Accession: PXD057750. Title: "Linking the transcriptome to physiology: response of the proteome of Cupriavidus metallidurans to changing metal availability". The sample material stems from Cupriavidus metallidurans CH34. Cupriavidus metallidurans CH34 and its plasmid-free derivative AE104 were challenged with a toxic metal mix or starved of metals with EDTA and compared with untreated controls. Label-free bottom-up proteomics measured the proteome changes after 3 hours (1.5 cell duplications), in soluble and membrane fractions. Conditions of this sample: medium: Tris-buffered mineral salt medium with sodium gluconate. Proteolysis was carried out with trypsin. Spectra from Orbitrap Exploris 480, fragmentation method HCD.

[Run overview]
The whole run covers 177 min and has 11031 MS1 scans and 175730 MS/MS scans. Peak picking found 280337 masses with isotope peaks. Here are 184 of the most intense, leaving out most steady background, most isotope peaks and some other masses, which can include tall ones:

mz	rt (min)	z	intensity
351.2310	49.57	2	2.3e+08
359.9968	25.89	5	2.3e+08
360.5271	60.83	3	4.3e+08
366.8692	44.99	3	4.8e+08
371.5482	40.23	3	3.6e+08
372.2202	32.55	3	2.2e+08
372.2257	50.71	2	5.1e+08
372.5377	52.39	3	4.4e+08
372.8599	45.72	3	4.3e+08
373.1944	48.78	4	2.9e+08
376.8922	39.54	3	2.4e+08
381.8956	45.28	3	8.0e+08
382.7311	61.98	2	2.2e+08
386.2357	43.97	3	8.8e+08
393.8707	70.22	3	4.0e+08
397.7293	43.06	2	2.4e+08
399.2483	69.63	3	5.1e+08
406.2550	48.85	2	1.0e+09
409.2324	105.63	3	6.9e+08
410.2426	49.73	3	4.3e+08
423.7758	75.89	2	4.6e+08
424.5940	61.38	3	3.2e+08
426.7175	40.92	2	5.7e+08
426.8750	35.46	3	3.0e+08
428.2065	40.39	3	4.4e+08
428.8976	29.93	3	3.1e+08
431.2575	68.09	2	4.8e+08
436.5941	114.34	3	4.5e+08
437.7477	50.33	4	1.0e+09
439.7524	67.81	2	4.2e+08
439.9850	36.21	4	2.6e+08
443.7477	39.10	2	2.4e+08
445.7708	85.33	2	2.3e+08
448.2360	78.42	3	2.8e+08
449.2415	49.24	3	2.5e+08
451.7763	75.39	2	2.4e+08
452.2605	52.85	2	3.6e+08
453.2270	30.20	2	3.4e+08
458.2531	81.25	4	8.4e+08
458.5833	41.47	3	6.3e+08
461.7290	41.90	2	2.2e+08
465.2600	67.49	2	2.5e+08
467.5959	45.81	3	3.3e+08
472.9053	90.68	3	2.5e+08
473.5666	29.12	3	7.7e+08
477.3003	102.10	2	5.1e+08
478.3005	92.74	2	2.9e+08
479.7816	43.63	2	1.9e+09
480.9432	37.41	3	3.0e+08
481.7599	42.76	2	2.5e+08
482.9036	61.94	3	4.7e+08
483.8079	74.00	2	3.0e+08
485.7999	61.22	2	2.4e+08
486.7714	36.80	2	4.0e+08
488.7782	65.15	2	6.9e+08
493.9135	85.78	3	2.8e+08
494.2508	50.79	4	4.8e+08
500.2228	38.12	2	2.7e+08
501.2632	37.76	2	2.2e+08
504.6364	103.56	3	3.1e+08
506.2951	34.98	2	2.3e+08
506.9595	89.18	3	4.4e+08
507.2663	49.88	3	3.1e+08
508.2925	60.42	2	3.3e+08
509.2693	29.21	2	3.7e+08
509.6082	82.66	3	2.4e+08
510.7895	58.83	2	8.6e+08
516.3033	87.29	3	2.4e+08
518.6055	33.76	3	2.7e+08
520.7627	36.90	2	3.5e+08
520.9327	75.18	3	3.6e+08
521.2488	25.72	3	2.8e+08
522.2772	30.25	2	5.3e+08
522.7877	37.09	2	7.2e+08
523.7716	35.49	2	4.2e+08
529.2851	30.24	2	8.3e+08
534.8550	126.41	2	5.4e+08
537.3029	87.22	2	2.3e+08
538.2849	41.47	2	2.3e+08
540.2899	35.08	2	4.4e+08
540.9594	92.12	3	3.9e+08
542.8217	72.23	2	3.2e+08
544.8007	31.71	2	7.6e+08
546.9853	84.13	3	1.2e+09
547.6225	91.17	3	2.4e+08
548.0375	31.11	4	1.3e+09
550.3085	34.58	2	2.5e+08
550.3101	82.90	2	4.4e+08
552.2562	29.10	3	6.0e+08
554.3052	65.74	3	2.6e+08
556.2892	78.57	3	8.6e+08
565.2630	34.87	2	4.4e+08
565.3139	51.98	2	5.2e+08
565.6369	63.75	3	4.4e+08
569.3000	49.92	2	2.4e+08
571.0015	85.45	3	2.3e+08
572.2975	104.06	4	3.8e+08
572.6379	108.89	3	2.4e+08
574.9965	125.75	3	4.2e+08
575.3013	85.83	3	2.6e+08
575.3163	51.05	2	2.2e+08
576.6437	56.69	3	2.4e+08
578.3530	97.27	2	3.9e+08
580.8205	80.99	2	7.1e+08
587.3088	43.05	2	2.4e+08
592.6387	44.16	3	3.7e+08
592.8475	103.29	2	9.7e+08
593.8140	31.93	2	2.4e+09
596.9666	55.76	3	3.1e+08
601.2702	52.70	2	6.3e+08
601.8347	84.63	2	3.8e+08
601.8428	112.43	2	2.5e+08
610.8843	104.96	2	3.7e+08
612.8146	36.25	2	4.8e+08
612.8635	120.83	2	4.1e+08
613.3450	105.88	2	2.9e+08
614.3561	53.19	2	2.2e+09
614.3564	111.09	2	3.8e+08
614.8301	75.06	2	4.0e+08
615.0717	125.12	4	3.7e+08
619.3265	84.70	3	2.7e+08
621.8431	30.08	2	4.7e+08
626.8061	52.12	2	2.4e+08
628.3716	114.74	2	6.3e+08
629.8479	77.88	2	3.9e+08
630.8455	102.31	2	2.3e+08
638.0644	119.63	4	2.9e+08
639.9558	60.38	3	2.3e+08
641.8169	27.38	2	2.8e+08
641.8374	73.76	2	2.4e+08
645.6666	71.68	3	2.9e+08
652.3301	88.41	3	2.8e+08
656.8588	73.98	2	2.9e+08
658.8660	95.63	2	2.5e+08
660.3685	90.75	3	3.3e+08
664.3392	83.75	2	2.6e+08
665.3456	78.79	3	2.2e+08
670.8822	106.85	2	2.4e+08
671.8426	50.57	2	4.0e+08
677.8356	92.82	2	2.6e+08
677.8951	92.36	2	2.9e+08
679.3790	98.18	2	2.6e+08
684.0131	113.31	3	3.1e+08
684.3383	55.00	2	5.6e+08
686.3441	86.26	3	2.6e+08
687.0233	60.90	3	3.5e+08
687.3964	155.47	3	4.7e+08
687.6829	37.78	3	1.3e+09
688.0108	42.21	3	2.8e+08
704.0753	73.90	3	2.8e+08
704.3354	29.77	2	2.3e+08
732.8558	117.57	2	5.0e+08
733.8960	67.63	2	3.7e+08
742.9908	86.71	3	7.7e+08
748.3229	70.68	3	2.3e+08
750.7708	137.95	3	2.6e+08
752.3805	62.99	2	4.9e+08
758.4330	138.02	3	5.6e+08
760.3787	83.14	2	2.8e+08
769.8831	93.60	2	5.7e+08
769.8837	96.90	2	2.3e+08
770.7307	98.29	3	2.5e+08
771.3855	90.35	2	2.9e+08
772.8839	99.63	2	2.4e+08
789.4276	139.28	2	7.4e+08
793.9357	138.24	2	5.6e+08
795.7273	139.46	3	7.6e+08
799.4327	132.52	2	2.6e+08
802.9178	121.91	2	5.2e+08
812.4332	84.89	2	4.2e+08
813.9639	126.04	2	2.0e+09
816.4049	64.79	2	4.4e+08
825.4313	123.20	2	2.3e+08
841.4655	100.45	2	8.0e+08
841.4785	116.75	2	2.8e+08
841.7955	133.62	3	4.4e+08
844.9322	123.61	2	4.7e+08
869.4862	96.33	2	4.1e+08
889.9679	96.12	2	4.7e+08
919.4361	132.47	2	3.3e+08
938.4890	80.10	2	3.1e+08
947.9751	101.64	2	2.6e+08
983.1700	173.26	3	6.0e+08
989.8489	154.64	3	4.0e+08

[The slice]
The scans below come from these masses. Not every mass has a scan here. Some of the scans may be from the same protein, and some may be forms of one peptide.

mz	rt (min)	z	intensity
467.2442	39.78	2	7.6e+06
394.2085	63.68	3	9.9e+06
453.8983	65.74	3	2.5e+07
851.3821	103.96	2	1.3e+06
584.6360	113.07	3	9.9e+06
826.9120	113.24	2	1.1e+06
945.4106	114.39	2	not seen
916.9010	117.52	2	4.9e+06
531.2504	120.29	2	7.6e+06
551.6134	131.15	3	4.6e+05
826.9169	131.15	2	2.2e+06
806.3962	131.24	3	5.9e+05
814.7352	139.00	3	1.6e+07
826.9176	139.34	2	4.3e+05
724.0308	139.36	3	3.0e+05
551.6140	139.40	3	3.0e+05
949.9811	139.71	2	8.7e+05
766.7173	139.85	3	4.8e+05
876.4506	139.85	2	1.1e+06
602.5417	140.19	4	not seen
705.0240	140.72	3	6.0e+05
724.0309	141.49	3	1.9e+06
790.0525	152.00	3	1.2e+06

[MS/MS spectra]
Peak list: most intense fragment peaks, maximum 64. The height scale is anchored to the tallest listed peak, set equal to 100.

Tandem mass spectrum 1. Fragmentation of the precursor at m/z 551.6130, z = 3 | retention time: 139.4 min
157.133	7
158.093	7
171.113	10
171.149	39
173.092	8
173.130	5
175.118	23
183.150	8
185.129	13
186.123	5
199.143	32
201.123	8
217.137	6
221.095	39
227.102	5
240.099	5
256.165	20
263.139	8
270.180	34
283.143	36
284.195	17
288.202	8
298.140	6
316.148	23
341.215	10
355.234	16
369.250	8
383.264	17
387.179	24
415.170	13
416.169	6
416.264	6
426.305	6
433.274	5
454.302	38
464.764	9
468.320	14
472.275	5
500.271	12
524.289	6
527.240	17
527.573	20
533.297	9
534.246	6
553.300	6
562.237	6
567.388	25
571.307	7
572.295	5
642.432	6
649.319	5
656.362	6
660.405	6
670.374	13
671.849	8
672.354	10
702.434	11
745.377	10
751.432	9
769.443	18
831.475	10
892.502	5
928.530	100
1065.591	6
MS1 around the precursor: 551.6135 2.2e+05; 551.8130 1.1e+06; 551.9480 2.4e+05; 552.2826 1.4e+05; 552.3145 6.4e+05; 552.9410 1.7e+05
ID: YFGGYHPEMGLLLR, 99%
Assignments: y1 175.118, y2 288.202, y6 702.434, y7 831.475, y8 928.530, y8++ 464.764, y9 1065.591, y9++ 533.297, y12++ 671.849, y13++ 745.377, y1-NH3 158.093, y9-H2O++ 524.289, a2 283.143, internal GLL 284.195, internal GGYH 415.170, y12++ 13C 672.354

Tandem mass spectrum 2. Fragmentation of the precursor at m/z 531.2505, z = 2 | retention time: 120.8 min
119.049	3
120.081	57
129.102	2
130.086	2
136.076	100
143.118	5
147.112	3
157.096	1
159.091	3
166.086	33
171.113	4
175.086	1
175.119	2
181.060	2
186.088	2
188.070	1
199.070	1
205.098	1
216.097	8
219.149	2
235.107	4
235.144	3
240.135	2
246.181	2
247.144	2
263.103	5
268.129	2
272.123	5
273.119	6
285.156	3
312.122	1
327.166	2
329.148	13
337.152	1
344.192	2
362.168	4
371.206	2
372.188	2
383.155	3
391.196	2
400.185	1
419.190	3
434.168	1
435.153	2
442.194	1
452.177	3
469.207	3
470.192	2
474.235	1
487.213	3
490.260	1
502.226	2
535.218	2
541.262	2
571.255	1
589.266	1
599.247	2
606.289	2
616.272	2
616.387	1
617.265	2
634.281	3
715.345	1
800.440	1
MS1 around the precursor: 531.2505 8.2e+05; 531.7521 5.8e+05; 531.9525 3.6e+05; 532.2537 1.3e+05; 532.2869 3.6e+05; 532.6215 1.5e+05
ID: SQGVDFVYF, 99%
Assignments: y1 166.086, y2 329.148, b2 216.097, b3 273.119, b4 372.188, b5 487.213, b6 634.281, b2-NH3 199.070, b5-H2O 469.207, b5-NH3 470.192, b6-H2O 616.272, b7-H2O 715.345, a4 344.192, a6 606.289, internal GV-CO 129.102, internal GV 157.096, internal QG 186.088, internal FV-CO 219.149, internal DF-CO 235.107, internal FV 247.144, internal DF 263.103, internal GVD 272.123, internal QGV 285.156, internal VDF 362.168, internal GVDF 419.190, immonium F 120.081, immonium Y 136.076

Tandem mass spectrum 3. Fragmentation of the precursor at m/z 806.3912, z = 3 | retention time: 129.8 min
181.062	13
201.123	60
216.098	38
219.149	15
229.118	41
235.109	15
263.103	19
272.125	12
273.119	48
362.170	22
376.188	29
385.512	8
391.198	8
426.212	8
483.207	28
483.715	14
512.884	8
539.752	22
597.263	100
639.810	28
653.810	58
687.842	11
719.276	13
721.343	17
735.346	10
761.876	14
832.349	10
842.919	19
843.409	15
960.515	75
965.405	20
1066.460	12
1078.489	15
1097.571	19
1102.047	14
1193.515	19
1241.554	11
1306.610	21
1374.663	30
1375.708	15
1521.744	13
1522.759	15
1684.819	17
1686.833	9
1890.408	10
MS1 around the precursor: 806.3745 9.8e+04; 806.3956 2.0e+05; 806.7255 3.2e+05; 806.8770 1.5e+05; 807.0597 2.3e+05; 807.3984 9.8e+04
ID: SQGVDFVYFGGYHPEM[Dioxidation]GLLLR, 40%
Assignments: y8 960.515, y9 1097.571, y12 1374.663, y12++ 687.842, y13 1521.744, y14 1684.819, y14++ 842.919, b2 216.098, b3 273.119, internal GVD 272.125, internal VDF 362.170, y13 13C 1522.759

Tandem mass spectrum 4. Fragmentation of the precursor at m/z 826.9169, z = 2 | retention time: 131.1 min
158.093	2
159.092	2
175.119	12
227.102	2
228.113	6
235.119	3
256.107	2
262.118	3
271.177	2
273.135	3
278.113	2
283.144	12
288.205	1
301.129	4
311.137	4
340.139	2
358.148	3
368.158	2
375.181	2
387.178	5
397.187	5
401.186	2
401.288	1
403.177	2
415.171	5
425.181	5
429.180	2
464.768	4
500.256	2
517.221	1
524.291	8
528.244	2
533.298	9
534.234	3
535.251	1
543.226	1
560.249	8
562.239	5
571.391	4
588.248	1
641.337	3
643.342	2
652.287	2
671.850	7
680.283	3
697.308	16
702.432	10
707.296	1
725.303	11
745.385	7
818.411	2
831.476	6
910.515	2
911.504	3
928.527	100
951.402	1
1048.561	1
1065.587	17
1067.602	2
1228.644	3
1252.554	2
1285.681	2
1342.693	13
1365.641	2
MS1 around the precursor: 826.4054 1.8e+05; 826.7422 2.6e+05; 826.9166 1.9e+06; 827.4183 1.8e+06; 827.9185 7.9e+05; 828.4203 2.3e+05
The same neutral mass as scan 1, in a different charge state, but 8 min earlier. Recurring here: that scan's y6, y7, y8, y8++, y9, y9++, y12++ and y13++.
ID: YFGGYHPEMGLLLR, 99%
Assignments: y1 175.119, y2 288.205, y3 401.288, y5 571.391, y6 702.432, y7 831.476, y8 928.527, y8++ 464.768, y9 1065.587, y9++ 533.298, y10 1228.644, y11 1285.681, y11++ 643.342, y12 1342.693, y12++ 671.850, y13++ 745.385, b2 311.137, b3 368.158, b4 425.181, b5 588.248, b6 725.303, b8 951.402, b11 1252.554, b12 1365.641, y1-NH3 158.093, y2-NH3 271.177, y8-H2O 910.515, y8-NH3 911.504, y9-NH3 1048.561, y9-H2O++ 524.291, b6-H2O 707.296, a2 283.144, a4 397.187, a5 560.249, a6 697.308, p-NH3++ 818.411, internal PE 227.102, internal HP 235.119, internal FGG 262.118, internal YH-CO 273.135, internal GGY 278.113, internal YH 301.129, internal GYH 358.148, internal GGYH 415.171, internal PEMGL 528.244, internal PEMGLL 641.337

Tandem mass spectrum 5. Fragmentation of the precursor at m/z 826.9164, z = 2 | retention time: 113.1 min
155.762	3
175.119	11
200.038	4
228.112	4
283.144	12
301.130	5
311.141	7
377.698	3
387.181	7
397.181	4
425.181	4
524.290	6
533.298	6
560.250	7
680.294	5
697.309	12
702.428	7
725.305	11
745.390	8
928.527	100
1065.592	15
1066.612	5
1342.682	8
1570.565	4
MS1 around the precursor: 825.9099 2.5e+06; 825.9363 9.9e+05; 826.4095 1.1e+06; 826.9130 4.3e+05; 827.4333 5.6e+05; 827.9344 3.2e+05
Same precursor as scan 4, but 18 min earlier. The peaks in common include that scan's b6, y1, y6, y8, y9, y9++, y12 and y13++.
ID: YFGGYHPEMGLLLR, 99%
Assignments: y1 175.119, y6 702.428, y8 928.527, y9 1065.592, y9++ 533.298, y12 1342.682, y13++ 745.390, b2 311.141, b4 425.181, b6 725.305, y9-H2O++ 524.290, a2 283.144, a6 697.309, internal YH 301.130

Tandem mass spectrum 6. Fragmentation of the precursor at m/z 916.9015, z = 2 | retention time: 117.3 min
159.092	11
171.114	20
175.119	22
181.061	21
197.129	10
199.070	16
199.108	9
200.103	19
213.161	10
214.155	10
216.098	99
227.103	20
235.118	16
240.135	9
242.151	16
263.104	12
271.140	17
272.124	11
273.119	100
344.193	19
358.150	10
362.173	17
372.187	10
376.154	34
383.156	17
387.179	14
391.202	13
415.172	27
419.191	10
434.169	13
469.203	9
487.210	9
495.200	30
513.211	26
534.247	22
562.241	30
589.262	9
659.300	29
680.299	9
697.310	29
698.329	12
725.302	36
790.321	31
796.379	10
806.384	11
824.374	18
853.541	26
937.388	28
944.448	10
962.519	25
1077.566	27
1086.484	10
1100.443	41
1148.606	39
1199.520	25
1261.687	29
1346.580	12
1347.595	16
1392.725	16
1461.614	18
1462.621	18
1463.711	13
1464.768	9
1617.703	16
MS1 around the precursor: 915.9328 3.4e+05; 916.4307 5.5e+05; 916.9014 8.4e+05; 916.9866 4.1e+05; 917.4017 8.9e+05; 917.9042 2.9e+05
Relative to scan 2, the neutral mass is about 771.30 Da heavier. Shared peaks include scan 2's b2, b3, b4 and b5. Moved by the same mass: scan 2's y1 to 937.388 (y8 here), y2 to 1100.443 (y9 here).
ID: SQGVDFVYFGGYHPEM, 99%
Assignments: y3 376.154, y4 513.211, y7 790.321, y8 937.388, y8++ 469.203, y9 1100.443, y10 1199.520, y11 1346.580, y12 1461.614, y14 1617.703, b2 216.098, b3 273.119, b4 372.187, b5 487.210, y4-H2O 495.200, b2-NH3 199.070, a4 344.193, internal GVD 272.124, internal GYH 358.150, internal VDF 362.173, internal GGYH 415.172, internal GVDF 419.191, y11 13C 1347.595, y12 13C 1462.621

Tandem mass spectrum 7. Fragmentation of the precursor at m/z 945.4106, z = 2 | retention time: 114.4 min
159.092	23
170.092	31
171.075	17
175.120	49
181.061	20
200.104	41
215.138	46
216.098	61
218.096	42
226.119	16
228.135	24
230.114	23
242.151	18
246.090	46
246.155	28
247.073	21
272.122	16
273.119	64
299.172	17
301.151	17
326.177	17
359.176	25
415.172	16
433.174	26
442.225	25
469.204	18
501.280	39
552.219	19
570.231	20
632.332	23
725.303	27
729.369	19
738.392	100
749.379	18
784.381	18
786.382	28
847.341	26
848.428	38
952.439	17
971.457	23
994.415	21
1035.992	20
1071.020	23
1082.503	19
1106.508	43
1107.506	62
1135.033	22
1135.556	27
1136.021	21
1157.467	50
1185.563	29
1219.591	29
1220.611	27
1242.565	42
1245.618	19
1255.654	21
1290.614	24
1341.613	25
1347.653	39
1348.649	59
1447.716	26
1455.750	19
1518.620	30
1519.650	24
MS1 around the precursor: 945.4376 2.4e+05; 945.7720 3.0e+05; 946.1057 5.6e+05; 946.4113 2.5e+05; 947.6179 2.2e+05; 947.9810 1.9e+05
Against scan 6, this peptide measures about 57.02 Da heavier. Recurring here: scan 6's b2 and b3. Shifted by that mass: scan 6's y3 to 433.174 (y4 here), y4 to 570.231 (y5 here), y7 to 847.341 (y8 here), y8 to 994.415 (y9 here), y9 to 1157.467 (y10 here).
ID: SQGVDFVYFGGYHPEMG, 99%
Assignments: y4 433.174, y5 570.231, y8 847.341, y9 994.415, y10 1157.467, y13 1518.620, b2 216.098, b3 273.119, y4-H2O 415.172, y5-H2O 552.219, b5-H2O 469.204, b10-H2O 1082.503

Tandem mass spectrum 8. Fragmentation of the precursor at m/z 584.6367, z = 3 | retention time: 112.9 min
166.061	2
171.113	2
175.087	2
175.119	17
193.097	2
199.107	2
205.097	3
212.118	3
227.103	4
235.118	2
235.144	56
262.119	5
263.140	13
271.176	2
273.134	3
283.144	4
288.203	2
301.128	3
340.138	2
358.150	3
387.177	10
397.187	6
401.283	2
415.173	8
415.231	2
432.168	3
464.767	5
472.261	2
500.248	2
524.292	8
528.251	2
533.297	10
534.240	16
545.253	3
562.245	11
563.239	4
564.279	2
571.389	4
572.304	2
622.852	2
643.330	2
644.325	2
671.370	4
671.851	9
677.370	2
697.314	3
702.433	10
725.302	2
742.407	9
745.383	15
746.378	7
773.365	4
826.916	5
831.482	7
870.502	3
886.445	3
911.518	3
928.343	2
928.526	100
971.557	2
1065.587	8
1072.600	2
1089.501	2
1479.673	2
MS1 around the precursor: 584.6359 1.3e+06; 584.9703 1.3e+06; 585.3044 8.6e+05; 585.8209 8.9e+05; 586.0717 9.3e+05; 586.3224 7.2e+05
Relative to scan 4, this peptide measures about 99.07 Da heavier. The peaks in common include scan 4's y6, y7, y8, y8++, y9, y9++, y12++ and y13++.
ID: VYFGGYHPEMGLLLR, 99%
Assignments: y1 175.119, y2 288.203, y3 401.283, y5 571.389, y6 702.433, y7 831.482, y8 928.526, y8++ 464.767, y9 1065.587, y9++ 533.297, y12++ 671.851, y13++ 745.383, y14++ 826.916, b2 263.140, y2-NH3 271.176, y9-H2O++ 524.292, a2 235.144, internal GL 171.113, internal PE-CO 199.107, internal FG 205.097, internal PE 227.103, internal HP 235.118, internal FGG 262.119, internal YH-CO 273.134, internal YH 301.128, internal GYH 358.150, internal GGYH 415.173, internal PEMGL 528.251

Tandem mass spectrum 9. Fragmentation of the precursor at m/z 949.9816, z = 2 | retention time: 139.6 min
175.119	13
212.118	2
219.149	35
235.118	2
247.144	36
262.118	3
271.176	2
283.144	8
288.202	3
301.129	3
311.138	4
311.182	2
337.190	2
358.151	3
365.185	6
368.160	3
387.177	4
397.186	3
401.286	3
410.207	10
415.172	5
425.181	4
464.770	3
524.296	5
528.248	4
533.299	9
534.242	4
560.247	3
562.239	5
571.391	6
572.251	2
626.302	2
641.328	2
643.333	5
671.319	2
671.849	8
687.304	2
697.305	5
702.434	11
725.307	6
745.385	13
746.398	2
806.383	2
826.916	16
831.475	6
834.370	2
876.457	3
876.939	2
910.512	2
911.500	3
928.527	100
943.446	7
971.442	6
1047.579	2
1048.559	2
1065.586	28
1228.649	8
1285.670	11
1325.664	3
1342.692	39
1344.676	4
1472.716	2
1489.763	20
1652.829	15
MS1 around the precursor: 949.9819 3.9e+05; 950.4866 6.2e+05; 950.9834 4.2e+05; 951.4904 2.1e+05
Relative to scan 8, this peptide measures about 147.06 Da heavier. Shared peaks include that scan's y7, y8, y8++, y9, y9++, y12++, y13++ and y14++. Shifted by that mass: scan 8's b2 to 410.207 (b3 here).
ID: FVYFGGYHPEMGLLLR, 99%
Assignments: y1 175.119, y2 288.202, y3 401.286, y5 571.391, y6 702.434, y7 831.475, y8 928.527, y8++ 464.770, y9 1065.586, y9++ 533.299, y10 1228.649, y11 1285.670, y11++ 643.333, y12 1342.692, y12++ 671.849, y13 1489.763, y13++ 745.385, y14 1652.829, y14++ 826.916, y15++ 876.457, b2 247.144, b3 410.207, b6 671.319, b8 971.442, b14++ 806.383, y2-NH3 271.176, y8-H2O 910.512, y8-NH3 911.500, y9-H2O 1047.579, y9-NH3 1048.559, y9-H2O++ 524.296, y12-NH3 1325.664, a2 219.149, a8 943.446, internal HP 235.118, internal FGG 262.118, internal YF-CO 283.144, internal YH 301.129, internal YF 311.138, internal GYH 358.151, internal YFG 368.160, internal GGYH 415.172, internal YFGG 425.181, internal PEMGL 528.248, internal PEMGLL 641.328

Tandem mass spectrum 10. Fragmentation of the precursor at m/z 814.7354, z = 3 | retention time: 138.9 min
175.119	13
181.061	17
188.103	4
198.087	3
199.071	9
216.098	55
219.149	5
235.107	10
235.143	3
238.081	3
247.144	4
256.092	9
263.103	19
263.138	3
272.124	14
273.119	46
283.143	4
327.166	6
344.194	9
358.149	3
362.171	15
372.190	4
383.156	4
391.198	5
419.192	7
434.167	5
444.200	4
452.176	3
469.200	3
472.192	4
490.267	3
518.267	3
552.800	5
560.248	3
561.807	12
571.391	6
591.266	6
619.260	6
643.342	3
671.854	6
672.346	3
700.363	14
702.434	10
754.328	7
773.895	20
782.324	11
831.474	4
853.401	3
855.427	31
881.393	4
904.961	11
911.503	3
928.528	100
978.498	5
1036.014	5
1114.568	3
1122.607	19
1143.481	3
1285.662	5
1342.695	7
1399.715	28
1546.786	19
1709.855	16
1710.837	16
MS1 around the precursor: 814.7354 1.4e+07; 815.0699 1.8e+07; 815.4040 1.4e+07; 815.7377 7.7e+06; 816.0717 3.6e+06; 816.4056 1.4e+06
Against scan 9, this peptide measures about 543.24 Da heavier. The peaks in common include scan 9's y1, y5, y6, y7 and y8.
ID: SQGVDFVYFGGYH[Carbamidomethyl]PEMGLLLR, 90%
Assignments: y1 175.119, y5 571.391, y6 702.434, y7 831.474, y8 928.528, y9 1122.607, y9++ 561.807, y10 1285.662, y10++ 643.342, y11 1342.695, y11++ 671.854, y12 1399.715, y12++ 700.363, y13 1546.786, y13++ 773.895, y14 1709.855, y14++ 855.427, y15++ 904.961, y16++ 978.498, y17++ 1036.014, b2 216.098, b3 273.119, b4 372.190, y8-NH3 911.503, y9-H2O++ 552.800, b2-H2O 198.087, b2-NH3 199.071, b3-NH3 256.092, b5-H2O 469.200, a2 188.103, a4 344.194, internal FV-CO 219.149, internal DF-CO 235.107, internal VY-CO 235.143, internal FV 247.144, internal DF 263.103, internal VY 263.138, internal GVD 272.124, internal YH[Carbamidomethyl] 358.149, internal VDF 362.171, internal GVDF 419.192, internal GGYH[Carbamidomethyl] 472.192

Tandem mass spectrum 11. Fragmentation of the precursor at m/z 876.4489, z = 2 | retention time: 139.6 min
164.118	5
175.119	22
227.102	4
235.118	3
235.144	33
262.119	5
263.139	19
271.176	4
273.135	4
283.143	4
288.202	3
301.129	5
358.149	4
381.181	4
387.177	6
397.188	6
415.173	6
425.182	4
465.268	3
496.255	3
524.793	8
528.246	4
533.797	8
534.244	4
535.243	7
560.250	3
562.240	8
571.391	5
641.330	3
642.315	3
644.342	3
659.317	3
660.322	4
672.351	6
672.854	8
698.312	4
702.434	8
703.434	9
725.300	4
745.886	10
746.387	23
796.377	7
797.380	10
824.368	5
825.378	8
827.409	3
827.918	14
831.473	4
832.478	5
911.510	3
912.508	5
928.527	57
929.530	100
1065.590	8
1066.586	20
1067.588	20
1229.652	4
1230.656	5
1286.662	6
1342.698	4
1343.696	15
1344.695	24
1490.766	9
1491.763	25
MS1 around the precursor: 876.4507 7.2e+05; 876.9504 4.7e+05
Same neutral mass as scan 8, in a different charge state, but 27 min later. The peaks in common include that scan's b2, y1, y2, y5, y6, y7, y8 and y9.
ID: VYFGGYHPEMGLLLR, 99%
Assignments: y1 175.119, y2 288.202, y5 571.391, y6 702.434, y7 831.473, y8 928.527, y9 1065.590, y12 1342.698, b2 263.139, b7 824.368, y2-NH3 271.176, y8-NH3 911.510, a2 235.144, a7 796.377, internal FGG 262.119, internal GYH 358.149, internal GGYH 415.173, internal YFGG 425.182, internal PEMGL 528.246, internal PEMGLL 641.330

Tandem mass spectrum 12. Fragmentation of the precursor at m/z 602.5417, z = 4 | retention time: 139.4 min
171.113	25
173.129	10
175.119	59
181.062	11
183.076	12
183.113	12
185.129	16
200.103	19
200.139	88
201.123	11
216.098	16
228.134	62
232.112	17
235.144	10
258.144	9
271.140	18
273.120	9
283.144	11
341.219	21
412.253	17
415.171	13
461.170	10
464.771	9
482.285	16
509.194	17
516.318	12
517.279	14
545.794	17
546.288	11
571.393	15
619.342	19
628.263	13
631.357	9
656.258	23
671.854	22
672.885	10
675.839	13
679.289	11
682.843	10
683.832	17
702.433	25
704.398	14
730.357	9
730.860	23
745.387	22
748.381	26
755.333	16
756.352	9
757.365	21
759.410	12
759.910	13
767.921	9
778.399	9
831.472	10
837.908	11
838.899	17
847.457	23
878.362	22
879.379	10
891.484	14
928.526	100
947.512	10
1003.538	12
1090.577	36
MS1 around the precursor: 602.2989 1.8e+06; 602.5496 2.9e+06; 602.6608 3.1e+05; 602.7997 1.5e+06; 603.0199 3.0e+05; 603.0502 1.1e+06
Relative to scan 10, this peptide measures about 35.05 Da lighter. Shared peaks include scan 10's b2, b3, y1, y5, y6, y7 and y8.
ID: SQGVDFVYFGGYHPEMGLLLR with a sodium ion in place of a proton (+21.982 Da); the site is not settled, 90%
Assignments: y1 175.119, y5 571.393, y6 702.433, y7 831.472, y8 928.526, y8++ 464.771, y12++ 671.854, y13++ 745.387, b2 216.098, b3 273.120, b5 509.194, b6 656.258, b7 755.333, internal GGYH 415.171

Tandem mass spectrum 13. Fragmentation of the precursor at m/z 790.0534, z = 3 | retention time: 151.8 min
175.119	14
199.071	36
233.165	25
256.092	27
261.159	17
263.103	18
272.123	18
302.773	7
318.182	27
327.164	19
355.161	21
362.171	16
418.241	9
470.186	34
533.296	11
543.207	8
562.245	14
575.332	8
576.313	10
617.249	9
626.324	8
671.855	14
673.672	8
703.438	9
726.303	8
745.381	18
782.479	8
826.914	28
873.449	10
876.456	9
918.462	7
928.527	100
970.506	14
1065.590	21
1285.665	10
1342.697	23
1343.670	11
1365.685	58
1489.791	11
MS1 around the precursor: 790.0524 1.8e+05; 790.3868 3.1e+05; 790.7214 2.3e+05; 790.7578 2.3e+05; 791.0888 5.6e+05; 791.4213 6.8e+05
Relative to scan 10, this peptide measures about 74.05 Da lighter. The peaks in common include scan 10's y1 and y8. Shifted by that mass: scan 10's b3 to 199.071 (b2 here).
ID: SQ[Ammonia-loss]GVDFVYFGGYHPEMGLLLR, 75%
Assignments: y1 175.119, y8 928.527, y9 1065.590, y9++ 533.296, y11 1285.665, y12 1342.697, y12++ 671.855, y13++ 745.381, y14++ 826.914, y15++ 876.456, b2 199.071, b3 256.092, b4 355.161, b5 470.186, b6 617.249, a4 327.164, internal DF 263.103, internal GVD 272.123, internal VDF 362.171

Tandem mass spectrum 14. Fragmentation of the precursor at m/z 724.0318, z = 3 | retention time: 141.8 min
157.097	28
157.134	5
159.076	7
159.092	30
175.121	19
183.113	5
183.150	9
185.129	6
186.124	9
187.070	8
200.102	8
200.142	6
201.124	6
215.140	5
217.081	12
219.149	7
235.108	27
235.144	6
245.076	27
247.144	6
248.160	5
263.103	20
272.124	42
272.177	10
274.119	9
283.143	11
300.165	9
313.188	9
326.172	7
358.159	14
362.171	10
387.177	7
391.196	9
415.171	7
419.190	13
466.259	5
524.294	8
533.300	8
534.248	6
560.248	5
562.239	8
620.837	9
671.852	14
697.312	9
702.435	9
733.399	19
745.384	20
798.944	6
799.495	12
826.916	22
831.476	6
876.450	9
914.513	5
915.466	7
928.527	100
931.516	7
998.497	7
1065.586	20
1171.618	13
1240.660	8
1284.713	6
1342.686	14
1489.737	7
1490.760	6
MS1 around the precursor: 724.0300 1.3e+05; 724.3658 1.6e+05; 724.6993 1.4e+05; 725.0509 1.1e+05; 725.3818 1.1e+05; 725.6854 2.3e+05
Against scan 9, this peptide measures about 271.12 Da heavier. The peaks in common include that scan's y8, y9, y9++, y12, y12++, y13++, y14++ and y15++.
ID: GVDFVYFGGYHPEMGLLLR, 99%
Assignments: y1 175.121, y6 702.435, y7 831.476, y8 928.527, y9 1065.586, y9++ 533.300, y12 1342.686, y12++ 671.852, y13++ 745.384, y14++ 826.916, y15++ 876.450, b2 157.097, b3 272.124, b4 419.190, b18++ 998.497, y9-H2O++ 524.294, a4 391.196, internal FV-CO 219.149, internal DF-CO 235.108, internal FV 247.144, internal DF 263.103, internal VDF 362.171, internal GGYH 415.171

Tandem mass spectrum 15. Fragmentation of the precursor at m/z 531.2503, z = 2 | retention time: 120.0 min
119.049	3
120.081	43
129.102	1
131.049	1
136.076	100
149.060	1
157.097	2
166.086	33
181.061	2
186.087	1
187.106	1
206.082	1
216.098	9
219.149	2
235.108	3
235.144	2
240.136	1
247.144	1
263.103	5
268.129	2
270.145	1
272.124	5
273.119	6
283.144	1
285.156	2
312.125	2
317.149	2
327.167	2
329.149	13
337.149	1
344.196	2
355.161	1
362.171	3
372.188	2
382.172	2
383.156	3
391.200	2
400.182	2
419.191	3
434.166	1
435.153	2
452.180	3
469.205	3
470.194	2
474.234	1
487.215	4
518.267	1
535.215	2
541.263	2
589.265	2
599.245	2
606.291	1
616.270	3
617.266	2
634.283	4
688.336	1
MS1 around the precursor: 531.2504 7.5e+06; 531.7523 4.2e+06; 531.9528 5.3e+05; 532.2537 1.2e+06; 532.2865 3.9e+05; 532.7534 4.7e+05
Same precursor as scan 2. Shared peaks include that scan's b2, b3, b4, b5, b6, y1 and y2.
ID: SQGVDFVYF, 99%
Assignments: y1 166.086, y2 329.149, b2 216.098, b3 273.119, b4 372.188, b5 487.215, b6 634.283, b4-NH3 355.161, b5-H2O 469.205, b6-H2O 616.270, a6 606.291, internal GV-CO 129.102, internal GV 157.097, internal QG 186.087, internal FV-CO 219.149, internal DF-CO 235.108, internal FV 247.144, internal DF 263.103, internal GVD 272.124, internal QGV 285.156, internal VDF 362.171, internal QGVD 400.182, internal GVDF 419.191, immonium F 120.081, immonium Y 136.076

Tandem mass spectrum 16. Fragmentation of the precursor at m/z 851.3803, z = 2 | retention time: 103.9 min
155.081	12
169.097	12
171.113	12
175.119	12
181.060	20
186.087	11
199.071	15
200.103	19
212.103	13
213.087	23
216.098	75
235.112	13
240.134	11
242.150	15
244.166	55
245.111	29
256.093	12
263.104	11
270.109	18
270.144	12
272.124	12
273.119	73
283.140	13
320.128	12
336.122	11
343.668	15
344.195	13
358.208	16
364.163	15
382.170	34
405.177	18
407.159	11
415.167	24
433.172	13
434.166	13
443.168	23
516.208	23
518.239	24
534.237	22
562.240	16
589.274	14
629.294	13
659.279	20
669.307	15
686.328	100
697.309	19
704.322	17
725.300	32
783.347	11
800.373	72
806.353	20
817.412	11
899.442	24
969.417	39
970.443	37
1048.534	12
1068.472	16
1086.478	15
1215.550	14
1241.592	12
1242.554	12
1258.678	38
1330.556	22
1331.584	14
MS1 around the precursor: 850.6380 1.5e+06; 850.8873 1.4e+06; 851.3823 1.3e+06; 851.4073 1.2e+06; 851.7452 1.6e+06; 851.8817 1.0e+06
Compared with scan 6, the neutral mass is about 131.04 Da lighter. Shared peaks include scan 6's b2 and b3. Shifted by that mass: scan 6's y3 to 245.111 (y2 here), y4 to 382.170 (y3 here), y7 to 659.279 (y6 here), y8 to 806.353 (y7 here), y9 to 969.417 (y8 here).
ID: SQGVDFVYFGGYHPE, 99%
Assignments: y2 245.111, y3 382.170, y6 659.279, y7 806.353, y8 969.417, y9 1068.472, y10 1215.550, y11 1330.556, b2 216.098, b3 273.119, y3-H2O 364.163, b2-NH3 199.071, b3-NH3 256.093, internal GVD 272.124

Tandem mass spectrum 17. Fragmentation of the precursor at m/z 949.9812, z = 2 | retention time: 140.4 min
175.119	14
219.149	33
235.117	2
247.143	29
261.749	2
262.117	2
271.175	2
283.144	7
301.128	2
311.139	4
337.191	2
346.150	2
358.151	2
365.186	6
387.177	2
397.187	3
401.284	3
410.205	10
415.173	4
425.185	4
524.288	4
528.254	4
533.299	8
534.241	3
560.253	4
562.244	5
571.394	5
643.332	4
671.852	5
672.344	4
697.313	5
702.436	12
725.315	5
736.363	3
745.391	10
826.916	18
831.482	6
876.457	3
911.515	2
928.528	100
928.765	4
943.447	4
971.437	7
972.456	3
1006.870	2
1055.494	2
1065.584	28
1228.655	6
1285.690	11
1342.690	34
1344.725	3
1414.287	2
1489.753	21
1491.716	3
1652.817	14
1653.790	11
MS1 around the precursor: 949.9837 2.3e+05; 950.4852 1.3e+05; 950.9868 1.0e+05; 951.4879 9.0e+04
Same precursor as scan 9. Shared peaks include scan 9's y11++, y12, y12++, y13, y13++, y14, y14++ and y15++.
ID: FVYFGGYHPEMGLLLR, 99%
Assignments: y1 175.119, y3 401.284, y5 571.394, y6 702.436, y7 831.482, y8 928.528, y9 1065.584, y9++ 533.299, y10 1228.655, y11 1285.690, y11++ 643.332, y12 1342.690, y12++ 671.852, y13 1489.753, y13++ 745.391, y14 1652.817, y14++ 826.916, y15++ 876.457, b2 247.143, b3 410.205, b8 971.437, y2-NH3 271.175, y8-NH3 911.515, y9-H2O++ 524.288, a2 219.149, a8 943.447, internal HP 235.117, internal FGG 262.117, internal YF-CO 283.144, internal YH 301.128, internal YF 311.139, internal GYH 358.151, internal GGYH 415.173, internal YFGG 425.185

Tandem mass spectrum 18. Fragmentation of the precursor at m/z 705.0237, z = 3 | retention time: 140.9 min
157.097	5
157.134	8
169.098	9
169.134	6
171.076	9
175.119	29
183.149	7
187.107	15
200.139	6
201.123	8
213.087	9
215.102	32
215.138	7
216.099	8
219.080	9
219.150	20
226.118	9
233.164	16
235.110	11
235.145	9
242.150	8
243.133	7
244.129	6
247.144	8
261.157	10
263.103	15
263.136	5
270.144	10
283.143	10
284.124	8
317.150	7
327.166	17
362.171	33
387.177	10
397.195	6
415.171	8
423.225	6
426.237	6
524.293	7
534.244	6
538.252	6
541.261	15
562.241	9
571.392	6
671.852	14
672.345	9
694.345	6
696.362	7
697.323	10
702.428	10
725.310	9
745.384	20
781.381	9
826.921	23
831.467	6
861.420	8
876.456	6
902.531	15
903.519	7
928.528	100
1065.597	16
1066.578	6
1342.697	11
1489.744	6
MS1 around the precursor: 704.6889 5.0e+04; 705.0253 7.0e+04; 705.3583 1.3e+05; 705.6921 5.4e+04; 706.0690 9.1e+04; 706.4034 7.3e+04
Relative to scan 14, the neutral mass is about 57.02 Da lighter. Shared peaks include scan 14's y7, y8, y9, y12, y12++, y13++, y14++ and y15++. Shifted by that mass: that scan's b3 to 215.102 (b2 here), b4 to 362.171 (b3 here).
ID: VDFVYFGGYHPEMGLLLR, 99%
Assignments: y1 175.119, y5 571.392, y6 702.428, y7 831.467, y8 928.528, y9 1065.597, y12 1342.697, y12++ 671.852, y13 1489.744, y13++ 745.384, y14++ 826.921, y15++ 876.456, b2 215.102, b3 362.171, y9-H2O++ 524.293, b12-H2O++ 697.323, a2 187.107, internal FV-CO 219.150, internal DF-CO 235.110, internal FV 247.144, internal DF 263.103, internal GGYH 415.171

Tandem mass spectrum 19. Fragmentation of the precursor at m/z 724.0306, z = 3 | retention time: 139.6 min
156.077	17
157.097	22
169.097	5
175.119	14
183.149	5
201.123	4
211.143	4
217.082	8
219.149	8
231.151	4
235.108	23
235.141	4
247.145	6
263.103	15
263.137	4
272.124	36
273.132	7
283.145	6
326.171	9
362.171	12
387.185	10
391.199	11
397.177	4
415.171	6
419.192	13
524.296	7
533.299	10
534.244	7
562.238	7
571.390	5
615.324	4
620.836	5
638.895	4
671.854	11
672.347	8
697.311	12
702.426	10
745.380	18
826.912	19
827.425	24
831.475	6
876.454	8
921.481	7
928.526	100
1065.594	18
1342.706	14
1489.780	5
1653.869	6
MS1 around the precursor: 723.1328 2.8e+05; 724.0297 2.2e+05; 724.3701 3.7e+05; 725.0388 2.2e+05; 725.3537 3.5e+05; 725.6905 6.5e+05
Same precursor as scan 14, but 2 min earlier. Shared peaks include that scan's y8, y9, y9++, y12, y12++, y13++, y14++ and y15++.
ID: GVDFVYFGGYHPEMGLLLR, 99%
Assignments: y1 175.119, y5 571.390, y6 702.426, y7 831.475, y8 928.526, y9 1065.594, y9++ 533.299, y12 1342.706, y12++ 671.854, y13 1489.780, y13++ 745.380, y14++ 826.912, y15++ 876.454, b2 157.097, b3 272.124, b4 419.192, y9-H2O++ 524.296, a4 391.199, internal FV-CO 219.149, internal DF-CO 235.108, internal FV 247.145, internal DF 263.103, internal VY 263.137, internal VDF 362.171, internal GGYH 415.171

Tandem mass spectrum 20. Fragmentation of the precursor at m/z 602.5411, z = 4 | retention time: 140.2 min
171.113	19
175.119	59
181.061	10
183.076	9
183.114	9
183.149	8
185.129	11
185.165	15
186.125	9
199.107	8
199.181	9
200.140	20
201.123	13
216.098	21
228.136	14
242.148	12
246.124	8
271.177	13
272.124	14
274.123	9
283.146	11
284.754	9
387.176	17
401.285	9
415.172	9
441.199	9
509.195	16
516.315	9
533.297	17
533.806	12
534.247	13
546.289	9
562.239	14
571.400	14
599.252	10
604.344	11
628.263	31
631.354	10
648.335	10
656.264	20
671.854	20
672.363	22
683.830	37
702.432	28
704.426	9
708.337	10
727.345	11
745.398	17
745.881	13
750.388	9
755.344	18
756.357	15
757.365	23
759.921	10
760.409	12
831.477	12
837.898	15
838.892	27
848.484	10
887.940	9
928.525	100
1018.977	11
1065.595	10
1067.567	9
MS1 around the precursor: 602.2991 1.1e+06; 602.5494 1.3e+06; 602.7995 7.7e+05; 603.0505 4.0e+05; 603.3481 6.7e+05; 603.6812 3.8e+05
The same precursor as scan 12. The peaks in common include that scan's b7, y1, y5, y6, y7, y8, y12++ and y13++.
ID: SQGVDFVYFGGYHPEMGLLLR with a sodium ion in place of a proton (+21.982 Da); the site is not settled, 90%
Assignments: y1 175.119, y3 401.285, y5 571.400, y6 702.432, y7 831.477, y8 928.525, y9 1065.595, y9++ 533.297, y12++ 671.854, y13++ 745.398, b2 216.098, b5 509.195, b6 656.264, b7 755.344, y2-NH3 271.177, internal GGYH 415.172

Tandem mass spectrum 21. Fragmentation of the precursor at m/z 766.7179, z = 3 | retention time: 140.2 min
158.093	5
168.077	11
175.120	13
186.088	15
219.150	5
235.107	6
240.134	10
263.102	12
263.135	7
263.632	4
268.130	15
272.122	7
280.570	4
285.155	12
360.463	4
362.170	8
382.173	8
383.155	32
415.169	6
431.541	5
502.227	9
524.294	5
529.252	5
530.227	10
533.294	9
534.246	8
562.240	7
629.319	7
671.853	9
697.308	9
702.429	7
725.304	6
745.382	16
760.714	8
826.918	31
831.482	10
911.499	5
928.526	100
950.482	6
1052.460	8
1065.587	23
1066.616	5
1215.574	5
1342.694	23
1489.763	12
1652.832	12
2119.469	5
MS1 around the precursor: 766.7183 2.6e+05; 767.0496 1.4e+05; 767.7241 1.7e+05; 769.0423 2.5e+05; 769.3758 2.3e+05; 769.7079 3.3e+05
Against scan 14, the neutral mass is about 128.06 Da heavier. Recurring here: that scan's y7, y8, y9, y9++, y12, y12++, y13++ and y14++. Shifted by that mass: that scan's b2 to 285.155 (b3 here).
ID: QGVDFVYFGGYHPEMGLLLR, 99%
Assignments: y1 175.120, y6 702.429, y7 831.482, y8 928.526, y9 1065.587, y9++ 533.294, y12 1342.694, y12++ 671.853, y13 1489.763, y13++ 745.382, y14 1652.832, y14++ 826.918, b2 186.088, b3 285.155, y8-NH3 911.499, y9-H2O++ 524.294, b2-H2O 168.077, b3-NH3 268.130, b4-H2O 382.173, b4-NH3 383.155, b5-NH3 530.227, a2 158.093, p-H2O+++ 760.714, internal DF-CO 235.107, internal DF 263.102, internal GVD 272.122, internal VDF 362.170, internal GGYH 415.169

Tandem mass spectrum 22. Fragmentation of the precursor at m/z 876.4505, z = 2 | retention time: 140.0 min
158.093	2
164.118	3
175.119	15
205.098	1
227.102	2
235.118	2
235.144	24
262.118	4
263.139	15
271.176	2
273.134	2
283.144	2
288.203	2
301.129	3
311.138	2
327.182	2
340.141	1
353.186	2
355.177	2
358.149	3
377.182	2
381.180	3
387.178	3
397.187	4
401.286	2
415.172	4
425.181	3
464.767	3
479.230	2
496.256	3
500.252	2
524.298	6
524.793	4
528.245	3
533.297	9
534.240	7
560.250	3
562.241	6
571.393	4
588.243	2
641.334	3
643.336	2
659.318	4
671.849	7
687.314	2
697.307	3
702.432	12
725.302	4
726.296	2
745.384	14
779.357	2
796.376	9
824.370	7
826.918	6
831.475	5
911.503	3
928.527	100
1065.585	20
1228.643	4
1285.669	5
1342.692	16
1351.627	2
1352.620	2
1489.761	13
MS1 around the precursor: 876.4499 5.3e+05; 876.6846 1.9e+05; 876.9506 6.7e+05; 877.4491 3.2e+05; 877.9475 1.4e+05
Same neutral mass as scan 8, in a different charge state, but 27 min later. The peaks in common include scan 8's y7, y8, y8++, y9, y9++, y12++, y13++ and y14++.
ID: VYFGGYHPEMGLLLR, 99%
Assignments: y1 175.119, y2 288.203, y3 401.286, y5 571.393, y6 702.432, y7 831.475, y8 928.527, y8++ 464.767, y9 1065.585, y9++ 533.297, y10 1228.643, y11 1285.669, y11++ 643.336, y12 1342.692, y12++ 671.849, y13 1489.761, y13++ 745.384, y14++ 826.918, b2 263.139, b6 687.314, b7 824.370, y1-NH3 158.093, y2-NH3 271.176, y8-NH3 911.503, a2 235.144, a6 659.318, a7 796.376, internal FG 205.098, internal PE 227.102, internal HP 235.118, internal FGG 262.118, internal YH-CO 273.134, internal YF-CO 283.144, internal YH 301.129, internal YF 311.138, internal GYH 358.149, internal GGYH 415.172, internal YFGG 425.181, internal PEMGL 528.245, internal PEMGLL 641.334

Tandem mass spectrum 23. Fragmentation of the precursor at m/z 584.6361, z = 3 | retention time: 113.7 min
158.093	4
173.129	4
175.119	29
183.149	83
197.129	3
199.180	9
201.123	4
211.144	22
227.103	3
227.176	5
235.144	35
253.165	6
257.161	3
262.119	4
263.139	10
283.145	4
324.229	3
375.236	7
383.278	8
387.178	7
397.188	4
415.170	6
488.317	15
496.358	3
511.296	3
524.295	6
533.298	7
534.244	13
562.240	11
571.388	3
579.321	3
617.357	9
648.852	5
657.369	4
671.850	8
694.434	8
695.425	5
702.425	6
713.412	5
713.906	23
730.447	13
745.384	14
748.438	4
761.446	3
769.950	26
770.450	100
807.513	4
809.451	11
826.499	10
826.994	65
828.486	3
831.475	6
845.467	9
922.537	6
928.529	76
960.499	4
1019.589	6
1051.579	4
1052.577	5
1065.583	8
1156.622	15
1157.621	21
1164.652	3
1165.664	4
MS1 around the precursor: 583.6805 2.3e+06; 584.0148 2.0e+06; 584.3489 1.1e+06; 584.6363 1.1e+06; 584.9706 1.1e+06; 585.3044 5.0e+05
Same neutral mass as scan 22, in a different charge state, but 26 min earlier. The peaks in common include that scan's y1, y5, y7, y8, y9, y9++, y12++ and y13++.
ID: VYFGGYHPEMGLLLR, 99%
Assignments: y1 175.119, y5 571.388, y7 831.475, y8 928.529, y9 1065.583, y9++ 533.298, y12++ 671.850, y13++ 745.384, b2 263.139, y1-NH3 158.093, y3-H2O 383.278, y4-H2O 496.358, y9-H2O++ 524.295, a2 235.144, internal FGG 262.119, internal GGYH 415.170

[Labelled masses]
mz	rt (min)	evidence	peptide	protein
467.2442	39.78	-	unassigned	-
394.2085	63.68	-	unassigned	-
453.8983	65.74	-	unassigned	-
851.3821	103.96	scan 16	SQGVDFVYFGGYHPE	livK1
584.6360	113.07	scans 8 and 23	VYFGGYHPEMGLLLR	livK1
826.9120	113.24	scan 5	YFGGYHPEMGLLLR	livK1
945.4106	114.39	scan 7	SQGVDFVYFGGYHPEMG	livK1
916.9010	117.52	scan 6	SQGVDFVYFGGYHPEM	livK1
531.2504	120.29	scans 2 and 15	SQGVDFVYF	livK1
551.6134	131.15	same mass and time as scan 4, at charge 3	YFGGYHPEMGLLLR	livK1
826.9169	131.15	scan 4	YFGGYHPEMGLLLR	livK1
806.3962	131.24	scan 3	SQGVDFVYFGGYHPEM[Dioxidation]GLLLR (only a guess)	livK1, if the peptide is right
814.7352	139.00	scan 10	SQGVDFVYFGGYH[Carbamidomethyl]PEMGLLLR	livK1
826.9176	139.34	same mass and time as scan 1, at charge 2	YFGGYHPEMGLLLR	livK1
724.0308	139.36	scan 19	GVDFVYFGGYHPEMGLLLR	livK1
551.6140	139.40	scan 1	YFGGYHPEMGLLLR	livK1
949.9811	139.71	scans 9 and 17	FVYFGGYHPEMGLLLR	livK1
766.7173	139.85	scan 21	QGVDFVYFGGYHPEMGLLLR	livK1
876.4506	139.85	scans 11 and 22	VYFGGYHPEMGLLLR	livK1
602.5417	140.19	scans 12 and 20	SQGVDFVYFGGYHPEMGLLLR with a sodium ion in place of a proton (+21.982 Da); the site is not settled	livK1
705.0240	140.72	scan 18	VDFVYFGGYHPEMGLLLR	livK1
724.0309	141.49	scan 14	GVDFVYFGGYHPEMGLLLR	livK1
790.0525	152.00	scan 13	SQ[Ammonia-loss]GVDFVYFGGYHPEMGLLLR (uncertain)	livK1, if the peptide is right

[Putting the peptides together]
- Scans 1, 2, 4, 5, 6, 7, 8, 9, 10, 11, 12, 14, 15, 16, 17, 18, 19, 20, 21, 22 and 23: 11 peptides of Leucine/isoleucine/valine transporter subunit, periplasmic-binding component of ABC superfamily (livK1, Q1LKG9). These scans cover residues 220-240 of its 375 residues. Scans 3 and 13 may belong here too.